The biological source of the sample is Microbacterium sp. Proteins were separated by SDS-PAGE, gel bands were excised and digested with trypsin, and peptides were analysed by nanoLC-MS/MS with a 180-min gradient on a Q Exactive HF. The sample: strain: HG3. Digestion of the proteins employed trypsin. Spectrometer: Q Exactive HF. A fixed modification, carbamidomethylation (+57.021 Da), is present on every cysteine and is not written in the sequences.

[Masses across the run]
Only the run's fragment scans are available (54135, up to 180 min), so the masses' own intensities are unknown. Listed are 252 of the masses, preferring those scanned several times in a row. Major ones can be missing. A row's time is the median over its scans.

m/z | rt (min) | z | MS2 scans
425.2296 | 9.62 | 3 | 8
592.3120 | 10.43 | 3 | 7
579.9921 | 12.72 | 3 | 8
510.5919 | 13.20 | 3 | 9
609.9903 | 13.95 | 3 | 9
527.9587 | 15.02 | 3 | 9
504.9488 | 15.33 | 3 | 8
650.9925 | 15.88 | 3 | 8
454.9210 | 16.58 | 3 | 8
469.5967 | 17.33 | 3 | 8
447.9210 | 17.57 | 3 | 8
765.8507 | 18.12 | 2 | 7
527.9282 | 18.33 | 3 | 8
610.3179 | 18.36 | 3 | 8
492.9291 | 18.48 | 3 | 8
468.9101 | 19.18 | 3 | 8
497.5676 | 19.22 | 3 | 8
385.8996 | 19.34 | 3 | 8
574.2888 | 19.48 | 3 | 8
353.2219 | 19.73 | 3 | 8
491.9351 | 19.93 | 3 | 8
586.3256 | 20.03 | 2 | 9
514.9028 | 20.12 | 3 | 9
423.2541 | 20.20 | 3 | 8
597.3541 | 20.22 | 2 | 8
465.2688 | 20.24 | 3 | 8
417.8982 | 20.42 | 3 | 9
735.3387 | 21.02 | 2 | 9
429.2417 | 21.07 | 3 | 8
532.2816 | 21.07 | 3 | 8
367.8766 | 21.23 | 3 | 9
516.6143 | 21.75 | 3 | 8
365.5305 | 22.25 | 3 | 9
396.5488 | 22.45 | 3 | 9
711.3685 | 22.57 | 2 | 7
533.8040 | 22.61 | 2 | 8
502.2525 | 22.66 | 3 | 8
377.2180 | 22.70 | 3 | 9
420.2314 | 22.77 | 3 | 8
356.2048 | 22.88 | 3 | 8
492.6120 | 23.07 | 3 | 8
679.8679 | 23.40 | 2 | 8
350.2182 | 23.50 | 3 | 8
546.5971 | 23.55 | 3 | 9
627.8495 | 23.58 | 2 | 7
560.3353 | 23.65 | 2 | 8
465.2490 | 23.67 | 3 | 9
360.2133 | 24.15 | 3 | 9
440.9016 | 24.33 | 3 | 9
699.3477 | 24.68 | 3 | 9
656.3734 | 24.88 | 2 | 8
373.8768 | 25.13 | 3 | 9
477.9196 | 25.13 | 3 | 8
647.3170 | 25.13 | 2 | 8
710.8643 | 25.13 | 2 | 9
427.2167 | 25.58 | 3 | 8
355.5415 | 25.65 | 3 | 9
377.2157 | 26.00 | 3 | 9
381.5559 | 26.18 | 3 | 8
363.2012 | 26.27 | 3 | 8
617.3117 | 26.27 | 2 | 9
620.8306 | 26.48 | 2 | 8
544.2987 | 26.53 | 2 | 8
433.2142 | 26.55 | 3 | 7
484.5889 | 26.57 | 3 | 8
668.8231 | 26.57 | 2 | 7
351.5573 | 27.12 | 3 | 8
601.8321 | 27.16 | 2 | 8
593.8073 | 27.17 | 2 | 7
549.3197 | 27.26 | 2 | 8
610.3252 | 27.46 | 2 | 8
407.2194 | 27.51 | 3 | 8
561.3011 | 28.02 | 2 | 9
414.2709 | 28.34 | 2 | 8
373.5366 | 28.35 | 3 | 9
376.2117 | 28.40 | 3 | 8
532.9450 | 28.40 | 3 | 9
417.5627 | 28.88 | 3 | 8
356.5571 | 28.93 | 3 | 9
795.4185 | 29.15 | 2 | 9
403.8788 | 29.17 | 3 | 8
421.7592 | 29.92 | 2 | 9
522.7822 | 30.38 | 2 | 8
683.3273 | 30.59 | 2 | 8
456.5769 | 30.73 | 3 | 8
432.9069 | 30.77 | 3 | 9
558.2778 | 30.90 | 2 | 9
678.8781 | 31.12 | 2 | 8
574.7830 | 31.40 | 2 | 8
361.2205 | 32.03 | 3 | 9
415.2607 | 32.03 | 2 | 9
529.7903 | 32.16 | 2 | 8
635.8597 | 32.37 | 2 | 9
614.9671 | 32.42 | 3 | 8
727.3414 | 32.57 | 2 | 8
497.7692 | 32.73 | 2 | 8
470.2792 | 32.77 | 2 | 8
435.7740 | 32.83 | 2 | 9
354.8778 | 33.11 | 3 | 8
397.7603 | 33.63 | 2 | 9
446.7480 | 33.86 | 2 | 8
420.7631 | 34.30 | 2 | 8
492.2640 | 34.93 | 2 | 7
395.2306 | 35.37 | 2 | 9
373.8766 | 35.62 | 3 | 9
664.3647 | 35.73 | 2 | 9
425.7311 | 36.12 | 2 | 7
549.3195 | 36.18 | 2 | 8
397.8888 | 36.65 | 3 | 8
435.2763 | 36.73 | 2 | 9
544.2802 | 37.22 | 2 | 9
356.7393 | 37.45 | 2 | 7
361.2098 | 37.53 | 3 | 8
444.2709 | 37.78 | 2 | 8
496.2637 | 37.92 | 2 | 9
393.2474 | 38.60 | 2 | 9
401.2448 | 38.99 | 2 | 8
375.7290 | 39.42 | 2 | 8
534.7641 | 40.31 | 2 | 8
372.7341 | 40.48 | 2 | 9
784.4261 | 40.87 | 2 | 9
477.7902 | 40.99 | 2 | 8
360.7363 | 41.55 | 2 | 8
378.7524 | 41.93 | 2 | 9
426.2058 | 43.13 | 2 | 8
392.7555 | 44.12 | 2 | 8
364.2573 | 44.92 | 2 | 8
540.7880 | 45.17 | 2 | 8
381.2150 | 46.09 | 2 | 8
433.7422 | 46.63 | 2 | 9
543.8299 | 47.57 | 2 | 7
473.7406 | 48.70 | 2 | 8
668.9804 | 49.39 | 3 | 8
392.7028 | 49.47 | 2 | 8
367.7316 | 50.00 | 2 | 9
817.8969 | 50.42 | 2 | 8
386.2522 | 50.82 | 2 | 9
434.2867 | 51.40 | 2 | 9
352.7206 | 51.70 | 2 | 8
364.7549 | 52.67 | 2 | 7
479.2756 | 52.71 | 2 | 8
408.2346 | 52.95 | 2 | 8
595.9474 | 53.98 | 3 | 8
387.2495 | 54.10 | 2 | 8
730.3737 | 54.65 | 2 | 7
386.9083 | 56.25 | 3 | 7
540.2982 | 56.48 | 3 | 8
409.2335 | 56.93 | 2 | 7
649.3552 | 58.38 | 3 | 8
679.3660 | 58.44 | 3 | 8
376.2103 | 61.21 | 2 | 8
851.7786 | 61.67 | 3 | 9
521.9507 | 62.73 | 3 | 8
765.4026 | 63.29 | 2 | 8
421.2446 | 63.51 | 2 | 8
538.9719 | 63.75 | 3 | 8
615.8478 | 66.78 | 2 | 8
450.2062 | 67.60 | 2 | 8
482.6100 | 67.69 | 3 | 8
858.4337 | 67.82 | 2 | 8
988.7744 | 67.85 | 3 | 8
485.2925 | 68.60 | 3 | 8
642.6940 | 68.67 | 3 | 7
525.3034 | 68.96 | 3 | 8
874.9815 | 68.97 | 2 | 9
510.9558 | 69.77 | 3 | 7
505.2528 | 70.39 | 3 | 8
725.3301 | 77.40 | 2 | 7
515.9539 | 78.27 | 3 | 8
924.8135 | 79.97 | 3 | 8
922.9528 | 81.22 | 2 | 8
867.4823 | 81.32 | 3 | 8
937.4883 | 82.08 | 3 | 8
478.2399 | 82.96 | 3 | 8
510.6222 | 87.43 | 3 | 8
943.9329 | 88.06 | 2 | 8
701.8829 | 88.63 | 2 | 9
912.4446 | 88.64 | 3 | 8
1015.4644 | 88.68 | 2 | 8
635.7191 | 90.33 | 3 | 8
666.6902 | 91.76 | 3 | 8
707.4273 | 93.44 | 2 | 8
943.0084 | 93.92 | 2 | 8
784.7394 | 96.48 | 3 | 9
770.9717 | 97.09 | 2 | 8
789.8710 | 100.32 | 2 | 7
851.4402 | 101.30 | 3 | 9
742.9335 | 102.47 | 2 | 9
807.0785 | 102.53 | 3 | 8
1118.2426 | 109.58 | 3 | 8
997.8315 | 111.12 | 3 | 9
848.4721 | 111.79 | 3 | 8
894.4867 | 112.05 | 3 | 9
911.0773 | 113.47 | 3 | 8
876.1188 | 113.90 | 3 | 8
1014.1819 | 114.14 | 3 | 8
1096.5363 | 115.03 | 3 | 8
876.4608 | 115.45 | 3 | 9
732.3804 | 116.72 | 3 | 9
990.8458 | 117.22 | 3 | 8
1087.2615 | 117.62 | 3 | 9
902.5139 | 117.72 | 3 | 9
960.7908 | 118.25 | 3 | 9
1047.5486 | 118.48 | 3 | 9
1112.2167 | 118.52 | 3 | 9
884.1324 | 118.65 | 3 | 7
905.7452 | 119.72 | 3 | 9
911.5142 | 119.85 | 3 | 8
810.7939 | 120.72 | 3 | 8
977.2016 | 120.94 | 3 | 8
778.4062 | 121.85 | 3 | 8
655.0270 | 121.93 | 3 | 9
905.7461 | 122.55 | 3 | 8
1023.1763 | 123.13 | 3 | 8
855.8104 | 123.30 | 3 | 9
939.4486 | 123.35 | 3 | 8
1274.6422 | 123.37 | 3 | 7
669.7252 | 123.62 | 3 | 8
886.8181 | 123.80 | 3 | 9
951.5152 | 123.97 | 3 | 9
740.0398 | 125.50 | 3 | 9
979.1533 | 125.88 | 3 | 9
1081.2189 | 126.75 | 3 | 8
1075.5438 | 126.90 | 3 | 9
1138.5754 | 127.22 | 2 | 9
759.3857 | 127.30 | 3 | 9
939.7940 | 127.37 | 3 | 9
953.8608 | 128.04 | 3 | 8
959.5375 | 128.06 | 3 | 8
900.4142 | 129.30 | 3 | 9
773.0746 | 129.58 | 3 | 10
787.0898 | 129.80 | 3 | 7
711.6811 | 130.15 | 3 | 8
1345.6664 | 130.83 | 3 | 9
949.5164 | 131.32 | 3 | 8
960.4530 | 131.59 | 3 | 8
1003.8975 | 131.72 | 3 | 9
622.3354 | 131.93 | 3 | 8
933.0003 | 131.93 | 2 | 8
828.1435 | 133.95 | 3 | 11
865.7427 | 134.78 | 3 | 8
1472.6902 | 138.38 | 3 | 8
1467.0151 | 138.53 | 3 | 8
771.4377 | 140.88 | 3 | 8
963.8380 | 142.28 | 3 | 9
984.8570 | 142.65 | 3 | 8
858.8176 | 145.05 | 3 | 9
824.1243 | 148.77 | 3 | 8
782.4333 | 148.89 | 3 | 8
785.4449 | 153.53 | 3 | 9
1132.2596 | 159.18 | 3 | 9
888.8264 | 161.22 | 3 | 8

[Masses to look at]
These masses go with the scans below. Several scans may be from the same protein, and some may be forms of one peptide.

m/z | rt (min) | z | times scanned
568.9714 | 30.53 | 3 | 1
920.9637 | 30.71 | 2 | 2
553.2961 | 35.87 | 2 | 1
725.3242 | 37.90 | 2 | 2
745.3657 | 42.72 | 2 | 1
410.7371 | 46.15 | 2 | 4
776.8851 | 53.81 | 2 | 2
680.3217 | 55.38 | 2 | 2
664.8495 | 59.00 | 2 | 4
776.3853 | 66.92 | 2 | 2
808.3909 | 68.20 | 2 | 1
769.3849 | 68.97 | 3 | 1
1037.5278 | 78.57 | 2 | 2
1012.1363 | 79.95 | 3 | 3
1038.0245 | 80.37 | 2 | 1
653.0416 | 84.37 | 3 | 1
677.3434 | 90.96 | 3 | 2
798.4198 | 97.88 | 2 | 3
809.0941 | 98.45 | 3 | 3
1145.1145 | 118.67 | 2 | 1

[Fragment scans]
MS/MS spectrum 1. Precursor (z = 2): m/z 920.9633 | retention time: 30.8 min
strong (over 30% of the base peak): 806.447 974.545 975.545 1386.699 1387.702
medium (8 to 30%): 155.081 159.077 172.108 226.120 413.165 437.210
Peak annotations: 155.081: PG internal, 159.077: b(2), 226.120: APG internal, 413.165: PDAE internal, 437.210: b(6)-H2O, 806.447: y(8), 974.545: y(10), 1386.699: y(14)
First choice: SAAPGAPDAEPAPPPTPAAR
Conf.: 0.60
Next best: n/a

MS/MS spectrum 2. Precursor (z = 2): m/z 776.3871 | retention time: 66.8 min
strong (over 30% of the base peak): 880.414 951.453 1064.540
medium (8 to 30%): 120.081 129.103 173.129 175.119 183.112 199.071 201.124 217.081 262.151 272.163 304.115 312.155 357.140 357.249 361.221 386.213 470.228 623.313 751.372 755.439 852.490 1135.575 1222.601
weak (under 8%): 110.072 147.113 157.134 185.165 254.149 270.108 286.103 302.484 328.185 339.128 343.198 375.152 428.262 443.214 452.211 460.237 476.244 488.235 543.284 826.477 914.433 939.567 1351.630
Peak annotations: 120.081: immonium F, 173.129: a(2), 175.119: y(1), 183.112: b(2)-H2O, 199.071: SE-H2O internal, 201.124: b(2), 217.081: SE internal, 254.149: SAL-H2O internal, 262.151: y(2), 272.163: SAL internal, 286.103: SES-H2O internal, 304.115: SES internal, 312.155: b(3)-H2O, 343.198: SALA internal, 361.221: y(3), 375.152: SESA internal, 460.237: a(5), 470.228: b(5)-H2O, 476.244: y(4), 488.235: b(5), 623.313: y(5), 751.372: y(6), 880.414: y(7), 951.453: y(8), 1064.540: y(9), 1135.575: y(10), 1222.601: y(11), 1351.630: y(12)
First choice: LSESALAEQFDVSR
Conf.: 0.99
Next best: n/a
From: GntR family transcriptional regulator (PWF71_02215, A0AAJ5VC51, Microbacterium maritypicum)
Likely interfering peptide: HTQLQENFGANM(+15.99)LAIVDGVPR (3+, m/z 776.06): 428.262: y(4), 543.284: y(5), 755.439: y(7), 826.477: y(8), 939.567: y(9)

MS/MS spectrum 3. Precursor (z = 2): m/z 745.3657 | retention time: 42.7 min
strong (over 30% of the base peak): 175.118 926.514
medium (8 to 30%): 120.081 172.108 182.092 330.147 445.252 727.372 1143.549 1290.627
Peak annotations: 120.081: immonium F, 172.108: a(2), 175.118: y(1), 182.092: b(2)-H2O, 330.147: b(3)-NH3, 445.252: y(4), 926.514: y(9), 1143.549: y(11), 1290.627: y(12)
First choice: QAFGCPVAVDNGVR
Conf.: 0.90
Next best: n/a
From: ROK family transcriptional regulator (PWF71_00820, A0AAJ5VBK7, Microbacterium maritypicum)

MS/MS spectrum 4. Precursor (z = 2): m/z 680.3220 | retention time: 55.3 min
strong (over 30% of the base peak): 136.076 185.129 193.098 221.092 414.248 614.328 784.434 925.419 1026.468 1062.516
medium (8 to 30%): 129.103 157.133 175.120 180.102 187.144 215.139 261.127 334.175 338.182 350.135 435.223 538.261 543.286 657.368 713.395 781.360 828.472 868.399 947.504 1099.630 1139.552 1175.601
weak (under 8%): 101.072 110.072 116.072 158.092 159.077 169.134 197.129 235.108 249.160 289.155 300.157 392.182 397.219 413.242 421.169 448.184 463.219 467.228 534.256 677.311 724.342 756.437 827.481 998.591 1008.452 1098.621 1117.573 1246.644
Peak annotations: 136.076: immonium Y, 158.092: y(1)-NH3, 159.077: TG internal, 175.120: y(1), 187.144: IT-CO internal, 193.098: a(2), 197.129: IT-H2O internal, 215.139: IT internal, 221.092: b(2), 334.175: b(3), 338.182: y(2), 435.223: b(4), 463.219: y(8)++, 467.228: y(3), 538.261: y(4), 724.342: y(5), 781.360: y(6), 868.399: y(7), 925.419: y(8), 1008.452: y(9)-H2O, 1026.468: y(9), 1139.552: y(10)
First choice: GYITGSGWAEYR
Conf.: 0.85
Next best: GYLTGSGWAEYR (prob. 0.10)
The I/L forms fit the peaks equally well.
From: a variant or close relative of Phosphoribosylaminoimidazolesuccinocarboxamide synthase (NMQ05_01945, A0ACD4B7I9, Microbacterium maritypicum)
Likely interfering peptide: IAIDYAVAEPAAR (2+, m/z 680.37): 185.129: b(2), 413.242: b(4), 414.248: y(4), 543.286: y(5), 614.328: y(6), 713.395: y(7), 784.434: y(8), 1175.601: y(11), 1246.644: y(12)

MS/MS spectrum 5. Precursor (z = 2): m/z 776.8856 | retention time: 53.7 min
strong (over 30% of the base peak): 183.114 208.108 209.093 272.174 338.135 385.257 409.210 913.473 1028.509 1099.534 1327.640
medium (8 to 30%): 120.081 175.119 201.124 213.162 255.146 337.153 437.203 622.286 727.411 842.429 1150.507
Peak annotations: 175.119: y(1), 208.108: b(2)-H2O, 209.093: b(2)-NH3, 255.146: y(2)-NH3, 272.174: y(2), 337.153: b(3)-H2O, 338.135: b(3)-NH3, 385.257: y(3), 437.203: b(4)-NH3, 622.286: b(6)-H2O, 727.411: y(6), 842.429: y(7), 913.473: y(8), 1028.509: y(9), 1099.534: y(10), 1150.507: b(11)-H2O, 1327.640: y(12)
First choice: QPEVADADNLDLPR
Conf.: 0.99
Next best: n/a

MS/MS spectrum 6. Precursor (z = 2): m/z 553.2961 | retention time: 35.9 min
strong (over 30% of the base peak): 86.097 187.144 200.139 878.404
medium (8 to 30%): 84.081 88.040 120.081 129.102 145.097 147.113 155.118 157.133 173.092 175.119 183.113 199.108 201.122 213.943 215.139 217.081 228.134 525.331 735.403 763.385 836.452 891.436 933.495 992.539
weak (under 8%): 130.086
Peak annotations: 84.081: immonium K-NH3, 120.081: immonium F, 129.102: y(1)-H2O, 130.086: y(1)-NH3, 145.097: a(2), 147.113: y(1), 173.092: b(2), 200.139: y(2)-H2O, 201.122: y(2)-NH3, 735.403: y(7), 836.452: y(8), 933.495: y(9)
First choice: TAPTAAEVFAK
Conf.: 0.90
Next best: n/a
From: ROK family transcriptional regulator (PWF71_00820, A0AAJ5VBK7, Microbacterium maritypicum)

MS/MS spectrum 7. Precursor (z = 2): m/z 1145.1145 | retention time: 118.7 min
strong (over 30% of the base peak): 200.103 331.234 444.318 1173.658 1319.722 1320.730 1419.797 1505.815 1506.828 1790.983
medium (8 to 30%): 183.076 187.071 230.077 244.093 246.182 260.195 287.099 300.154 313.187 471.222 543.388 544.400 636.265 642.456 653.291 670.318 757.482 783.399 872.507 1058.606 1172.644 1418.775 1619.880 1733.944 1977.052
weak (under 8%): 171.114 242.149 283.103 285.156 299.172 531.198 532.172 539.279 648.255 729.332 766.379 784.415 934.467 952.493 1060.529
Peak annotations: -
First choice: no peptide assigned

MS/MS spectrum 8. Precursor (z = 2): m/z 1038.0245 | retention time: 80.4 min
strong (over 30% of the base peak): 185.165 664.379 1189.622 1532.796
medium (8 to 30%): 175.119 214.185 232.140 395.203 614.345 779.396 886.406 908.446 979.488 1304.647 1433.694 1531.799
Peak annotations: 175.119: y(1), 185.165: a(2), 232.140: y(2), 395.203: y(3), 664.379: y(6), 779.396: y(7), 886.406: b(9), 908.446: y(8), 979.488: y(9), 1189.622: y(11), 1304.647: y(12), 1433.694: y(13)
First choice: IVDGGSLEDPIAEN(+0.98)GLVYGR
Conf.: 0.99
Next best: n/a

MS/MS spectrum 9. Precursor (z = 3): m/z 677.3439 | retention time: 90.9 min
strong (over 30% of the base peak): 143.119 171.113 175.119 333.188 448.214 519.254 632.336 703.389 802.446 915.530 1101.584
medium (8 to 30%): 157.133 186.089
Peak annotations: 143.119: a(2), 171.113: b(2), 175.119: y(1), 186.089: AN internal, 333.188: y(3), 448.214: y(4), 519.254: y(5), 632.336: y(6), 802.446: y(8), 915.530: y(9), 1101.584: y(11)
First choice: IGSANMAFHDAIVALADSAR
Conf.: 0.90
Next best: n/a
From: GntR family transcriptional regulator (PWF71_02215, A0AAJ5VC51, Microbacterium maritypicum)

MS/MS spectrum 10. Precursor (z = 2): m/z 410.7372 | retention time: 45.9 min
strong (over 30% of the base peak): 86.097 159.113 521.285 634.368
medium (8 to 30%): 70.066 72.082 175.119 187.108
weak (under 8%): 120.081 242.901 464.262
Peak annotations: 72.082: immonium V, 86.097: immonium L/I, 120.081: immonium F, 159.113: a(2), 175.119: y(1), 187.108: b(2), 464.262: y(4), 521.285: y(5), 634.368: y(6)
First choice: SVLGAFAR
Conf.: 0.99
Next best: n/a
From: GntR family transcriptional regulator (PWF71_02215, A0AAJ5VC51, Microbacterium maritypicum)

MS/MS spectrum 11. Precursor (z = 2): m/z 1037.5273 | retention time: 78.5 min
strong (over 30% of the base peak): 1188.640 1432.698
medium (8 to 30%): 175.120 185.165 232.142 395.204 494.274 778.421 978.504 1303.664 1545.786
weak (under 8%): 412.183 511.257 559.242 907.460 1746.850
Compared with scan 8, this peptide measures about 0.99 Da lighter. Recurring here: that scan's y(1), y(2) and y(3). Shifted by that mass: that scan's y(8) to 907.460, y(9) to 978.504, y(11) to 1188.640, y(12) to 1303.664, y(13) to 1432.698.
Peak annotations: 175.120: y(1), 185.165: a(2), 232.142: y(2), 395.204: y(3), 494.274: y(4), 511.257: b(6)-H2O, 778.421: y(7), 907.460: y(8), 978.504: y(9), 1188.640: y(11), 1303.664: y(12), 1432.698: y(13), 1545.786: y(14), 1746.850: y(17)
First choice: IVDGGSLEDPIAENGLVYGR
Conf.: 0.99
Next best: n/a

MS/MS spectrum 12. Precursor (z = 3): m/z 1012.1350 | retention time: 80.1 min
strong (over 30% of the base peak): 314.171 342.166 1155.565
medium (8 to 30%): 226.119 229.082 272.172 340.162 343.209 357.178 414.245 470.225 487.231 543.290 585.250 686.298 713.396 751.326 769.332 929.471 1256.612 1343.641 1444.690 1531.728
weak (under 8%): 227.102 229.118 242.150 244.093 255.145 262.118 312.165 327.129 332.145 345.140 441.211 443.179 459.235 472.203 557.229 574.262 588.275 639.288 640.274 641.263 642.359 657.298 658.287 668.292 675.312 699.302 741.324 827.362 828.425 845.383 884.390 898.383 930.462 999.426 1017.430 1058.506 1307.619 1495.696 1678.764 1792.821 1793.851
Peak annotations: -
First choice: no confident match

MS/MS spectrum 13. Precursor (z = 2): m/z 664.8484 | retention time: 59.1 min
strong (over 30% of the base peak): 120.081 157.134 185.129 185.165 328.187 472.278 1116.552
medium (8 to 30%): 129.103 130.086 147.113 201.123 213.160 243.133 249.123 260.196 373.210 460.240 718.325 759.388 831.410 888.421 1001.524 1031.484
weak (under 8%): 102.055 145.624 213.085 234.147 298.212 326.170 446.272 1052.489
Peak annotations: 102.055: immonium E, 129.103: y(1)-H2O, 130.086: y(1)-NH3, 147.113: y(1), 185.165: a(2), 213.085: DP internal, 213.160: b(2), 243.133: LE internal, 260.196: y(2), 326.170: PDL internal, 328.187: b(3), 472.278: y(4), 759.388: y(7), 888.421: y(8), 1001.524: y(9), 1116.552: y(10)
First choice: LVDLETADPDLK
Conf.: 0.99
Next best: n/a
Likely interfering peptide: ALLAELEESPEK (2+, m/z 664.85): 185.129: b(2), 298.212: b(3), 373.210: y(3), 460.240: y(4), 718.325: y(6), 831.410: y(7), 1031.484: y(9)

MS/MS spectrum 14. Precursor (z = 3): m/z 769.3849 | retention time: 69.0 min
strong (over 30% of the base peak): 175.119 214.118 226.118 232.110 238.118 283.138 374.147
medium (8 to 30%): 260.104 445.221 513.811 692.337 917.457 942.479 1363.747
Peak annotations: 175.119: y(1), 214.118: b(3), 232.110: VC-CO internal, 260.104: VC internal, 374.147: b(4), 513.811: y(9)++, 917.457: y(17)++
First choice: GGVCVGGCFLTGDVRPSEAVLR
Conf.: 0.60
Next best: n/a

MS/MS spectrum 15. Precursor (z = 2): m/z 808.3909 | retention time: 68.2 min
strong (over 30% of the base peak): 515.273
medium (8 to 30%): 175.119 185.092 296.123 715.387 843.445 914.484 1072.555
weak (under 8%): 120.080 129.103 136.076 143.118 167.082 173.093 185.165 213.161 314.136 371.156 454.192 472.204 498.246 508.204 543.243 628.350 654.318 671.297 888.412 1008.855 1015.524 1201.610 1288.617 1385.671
Peak annotations: 167.082: PS-H2O internal, 173.093: TA internal, 175.119: y(1), 185.092: PS internal, 296.123: PSE-H2O internal, 314.136: PSE internal, 371.156: PSEG internal, 472.204: PSEGT internal, 498.246: y(4)-NH3, 515.273: y(4), 543.243: PSEGTA internal, 628.350: y(5), 715.387: y(6), 843.445: y(7), 914.484: y(8), 1015.524: y(9), 1072.555: y(10), 1201.610: y(11), 1288.617: y(12), 1385.671: y(13)
First choice: (+42.01)-STPSEGTAQSIPGWR
Conf.: 0.99
Next best: n/a
From: Phosphoribosylaminoimidazolesuccinocarboxamide synthase (NMQ05_01945, A0ACD4B7I9, Microbacterium maritypicum)

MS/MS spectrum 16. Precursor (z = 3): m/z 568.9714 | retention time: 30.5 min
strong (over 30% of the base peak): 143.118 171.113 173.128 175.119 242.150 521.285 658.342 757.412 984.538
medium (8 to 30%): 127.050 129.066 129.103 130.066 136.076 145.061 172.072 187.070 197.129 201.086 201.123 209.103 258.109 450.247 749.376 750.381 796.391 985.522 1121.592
Peak annotations: 129.066: GA internal, 143.118: a(2), 171.113: b(2), 175.119: y(1), 201.086: AE internal, 209.103: AH internal, 242.150: b(3), 258.109: GAE internal, 450.247: y(3), 521.285: y(4), 658.342: y(5), 757.412: y(6), 984.538: y(9), 1121.592: y(10)
First choice: LGAEAAAHGAVVHAFQR
Conf.: 0.99
Next best: n/a
From: ROK family transcriptional regulator (PWF71_00820, A0AAJ5VBK7, Microbacterium maritypicum)

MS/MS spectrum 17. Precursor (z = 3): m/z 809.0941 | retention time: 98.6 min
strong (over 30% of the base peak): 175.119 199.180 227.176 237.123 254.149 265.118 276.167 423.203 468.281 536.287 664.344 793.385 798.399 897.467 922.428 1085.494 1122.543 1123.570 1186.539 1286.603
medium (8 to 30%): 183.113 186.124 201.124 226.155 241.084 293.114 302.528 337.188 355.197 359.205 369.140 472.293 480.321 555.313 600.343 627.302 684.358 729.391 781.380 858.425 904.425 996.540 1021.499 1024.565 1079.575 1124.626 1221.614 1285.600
Peak annotations: -
First choice: none found

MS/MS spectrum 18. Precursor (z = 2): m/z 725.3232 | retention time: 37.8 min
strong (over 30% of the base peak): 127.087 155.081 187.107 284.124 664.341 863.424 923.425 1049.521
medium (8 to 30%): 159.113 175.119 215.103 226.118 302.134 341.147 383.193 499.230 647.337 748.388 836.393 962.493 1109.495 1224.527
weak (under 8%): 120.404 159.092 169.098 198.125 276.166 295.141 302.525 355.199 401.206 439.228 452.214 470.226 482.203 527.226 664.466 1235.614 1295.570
Peak annotations: 127.087: a(2), 155.081: b(2), 159.092: immonium W, 169.098: PA internal, 175.119: y(1), 198.125: a(3), 226.118: b(3), 276.166: y(2), 284.124: PAD internal, 341.147: b(4), 439.228: y(3), 499.230: a(5), 527.226: b(5), 664.341: y(5), 836.393: y(7), 923.425: y(8), 1109.495: y(9), 1224.527: y(10), 1295.570: y(11)
First choice: GPADWSGDPQYTR
Conf.: 0.99
Next best: n/a
Likely interfering peptide: DVSVSVDTGSGAVTR (2+, m/z 725.36): 215.103: b(2), 302.134: b(3), 401.206: b(4), 863.424: y(9), 962.493: y(10), 1049.521: y(11), 1235.614: y(13)

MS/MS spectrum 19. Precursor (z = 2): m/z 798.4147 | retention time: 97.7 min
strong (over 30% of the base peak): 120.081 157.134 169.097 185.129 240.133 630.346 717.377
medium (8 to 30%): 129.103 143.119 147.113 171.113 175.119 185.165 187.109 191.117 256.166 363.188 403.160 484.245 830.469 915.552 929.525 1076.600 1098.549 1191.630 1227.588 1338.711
Peak annotations: 120.081: immonium F, 129.103: y(1)-H2O, 143.119: GI-CO internal, 147.113: y(1), 169.097: b(2)-H2O, 171.113: GI internal, 187.109: b(2), 240.133: b(3)-H2O, 363.188: y(3), 484.245: PGITD internal, 630.346: y(6), 717.377: y(7), 830.469: y(8), 929.525: y(9), 1076.600: y(10), 1191.630: y(11), 1338.711: y(12)
First choice: VSAFDFVLSPGITDK
Conf.: 0.90
Next best: n/a
From: Phosphoribosylaminoimidazolesuccinocarboxamide synthase (NMQ05_01945, A0ACD4B7I9, Microbacterium maritypicum)

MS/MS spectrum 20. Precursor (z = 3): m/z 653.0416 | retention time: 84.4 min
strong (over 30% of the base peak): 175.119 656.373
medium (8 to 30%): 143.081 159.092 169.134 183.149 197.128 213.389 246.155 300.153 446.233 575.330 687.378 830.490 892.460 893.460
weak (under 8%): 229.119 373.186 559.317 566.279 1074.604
Peak annotations: 143.081: b(2), 169.134: VP-CO internal, 175.119: y(1), 197.128: VP internal, 246.155: y(2), 373.186: PFQ internal, 446.233: y(4), 559.317: y(5), 575.330: PGHLGL internal, 656.373: y(6), 830.490: b(9), 1074.604: b(11)
First choice: AALPGHLGLPFQVPIAEAR
Conf.: 0.90
Next best: n/a
From: ROK family transcriptional regulator (PWF71_00820, A0AAJ5VBK7, Microbacterium maritypicum)

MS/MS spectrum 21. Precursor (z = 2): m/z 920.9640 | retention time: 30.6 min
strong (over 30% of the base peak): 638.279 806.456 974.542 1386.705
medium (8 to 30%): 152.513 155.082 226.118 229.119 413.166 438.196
Peak annotations: 155.082: PG internal, 226.118: APG internal, 413.166: PDAE internal, 438.196: PGAPD internal, 806.456: y(8), 974.542: y(10), 1386.705: y(14)
First choice: SAAPGAPDAEPAPPPTPAAR
Conf.: 0.60
Next best: n/a

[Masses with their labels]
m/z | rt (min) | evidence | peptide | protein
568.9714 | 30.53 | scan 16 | LGAEAAAHGAVVHAFQR | ROK family transcriptional regulator (A0AAJ5VBK7)
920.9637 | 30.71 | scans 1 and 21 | SAAPGAPDAEPAPPPTPAAR (uncertain) | -
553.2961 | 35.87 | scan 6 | TAPTAAEVFAK | ROK family transcriptional regulator (A0AAJ5VBK7)
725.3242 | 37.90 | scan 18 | GPADWSGDPQYTR | -
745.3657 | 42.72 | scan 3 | QAFGCPVAVDNGVR | ROK family transcriptional regulator (A0AAJ5VBK7)
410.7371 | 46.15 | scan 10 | SVLGAFAR | GntR family transcriptional regulator (A0AAJ5VC51)
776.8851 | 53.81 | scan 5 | QPEVADADNLDLPR | -
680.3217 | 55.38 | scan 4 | GYITGSGWAEYR | a variant or close relative of Phosphoribosylaminoimidazolesuccinocarboxamide synthase (A0ACD4B7I9)
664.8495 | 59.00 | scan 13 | LVDLETADPDLK | -
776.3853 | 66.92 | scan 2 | LSESALAEQFDVSR | GntR family transcriptional regulator (A0AAJ5VC51)
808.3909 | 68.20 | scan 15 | (+42.01)-STPSEGTAQSIPGWR | Phosphoribosylaminoimidazolesuccinocarboxamide synthase (A0ACD4B7I9)
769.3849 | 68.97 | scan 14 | GGVCVGGCFLTGDVRPSEAVLR (uncertain) | -
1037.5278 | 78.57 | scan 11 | IVDGGSLEDPIAENGLVYGR | -
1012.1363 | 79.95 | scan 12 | unknown | -
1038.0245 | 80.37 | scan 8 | IVDGGSLEDPIAEN(+0.98)GLVYGR | -
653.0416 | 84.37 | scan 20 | AALPGHLGLPFQVPIAEAR | ROK family transcriptional regulator (A0AAJ5VBK7)
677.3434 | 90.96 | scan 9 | IGSANMAFHDAIVALADSAR | GntR family transcriptional regulator (A0AAJ5VC51)
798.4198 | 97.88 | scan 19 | VSAFDFVLSPGITDK | Phosphoribosylaminoimidazolesuccinocarboxamide synthase (A0ACD4B7I9)
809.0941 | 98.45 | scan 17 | unknown | -
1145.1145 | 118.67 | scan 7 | unknown | -

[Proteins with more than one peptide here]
- Scans 2, 9 and 10: 3 peptides of GntR family transcriptional regulator (PWF71_02215, A0AAJ5VC51, Microbacterium maritypicum). These scans cover residues 26-39, 120-139 and 201-208 of its 212 residues.
- Scans 3, 6, 16 and 20: 4 peptides of ROK family transcriptional regulator (PWF71_00820, A0AAJ5VBK7, Microbacterium maritypicum). These scans cover residues 177-190, 257-267 and 321-356 of its 394 residues.
- Scans 4, 15 and 19: 3 peptides of Phosphoribosylaminoimidazolesuccinocarboxamide synthase (NMQ05_01945, A0ACD4B7I9, Microbacterium maritypicum) or of its close relatives.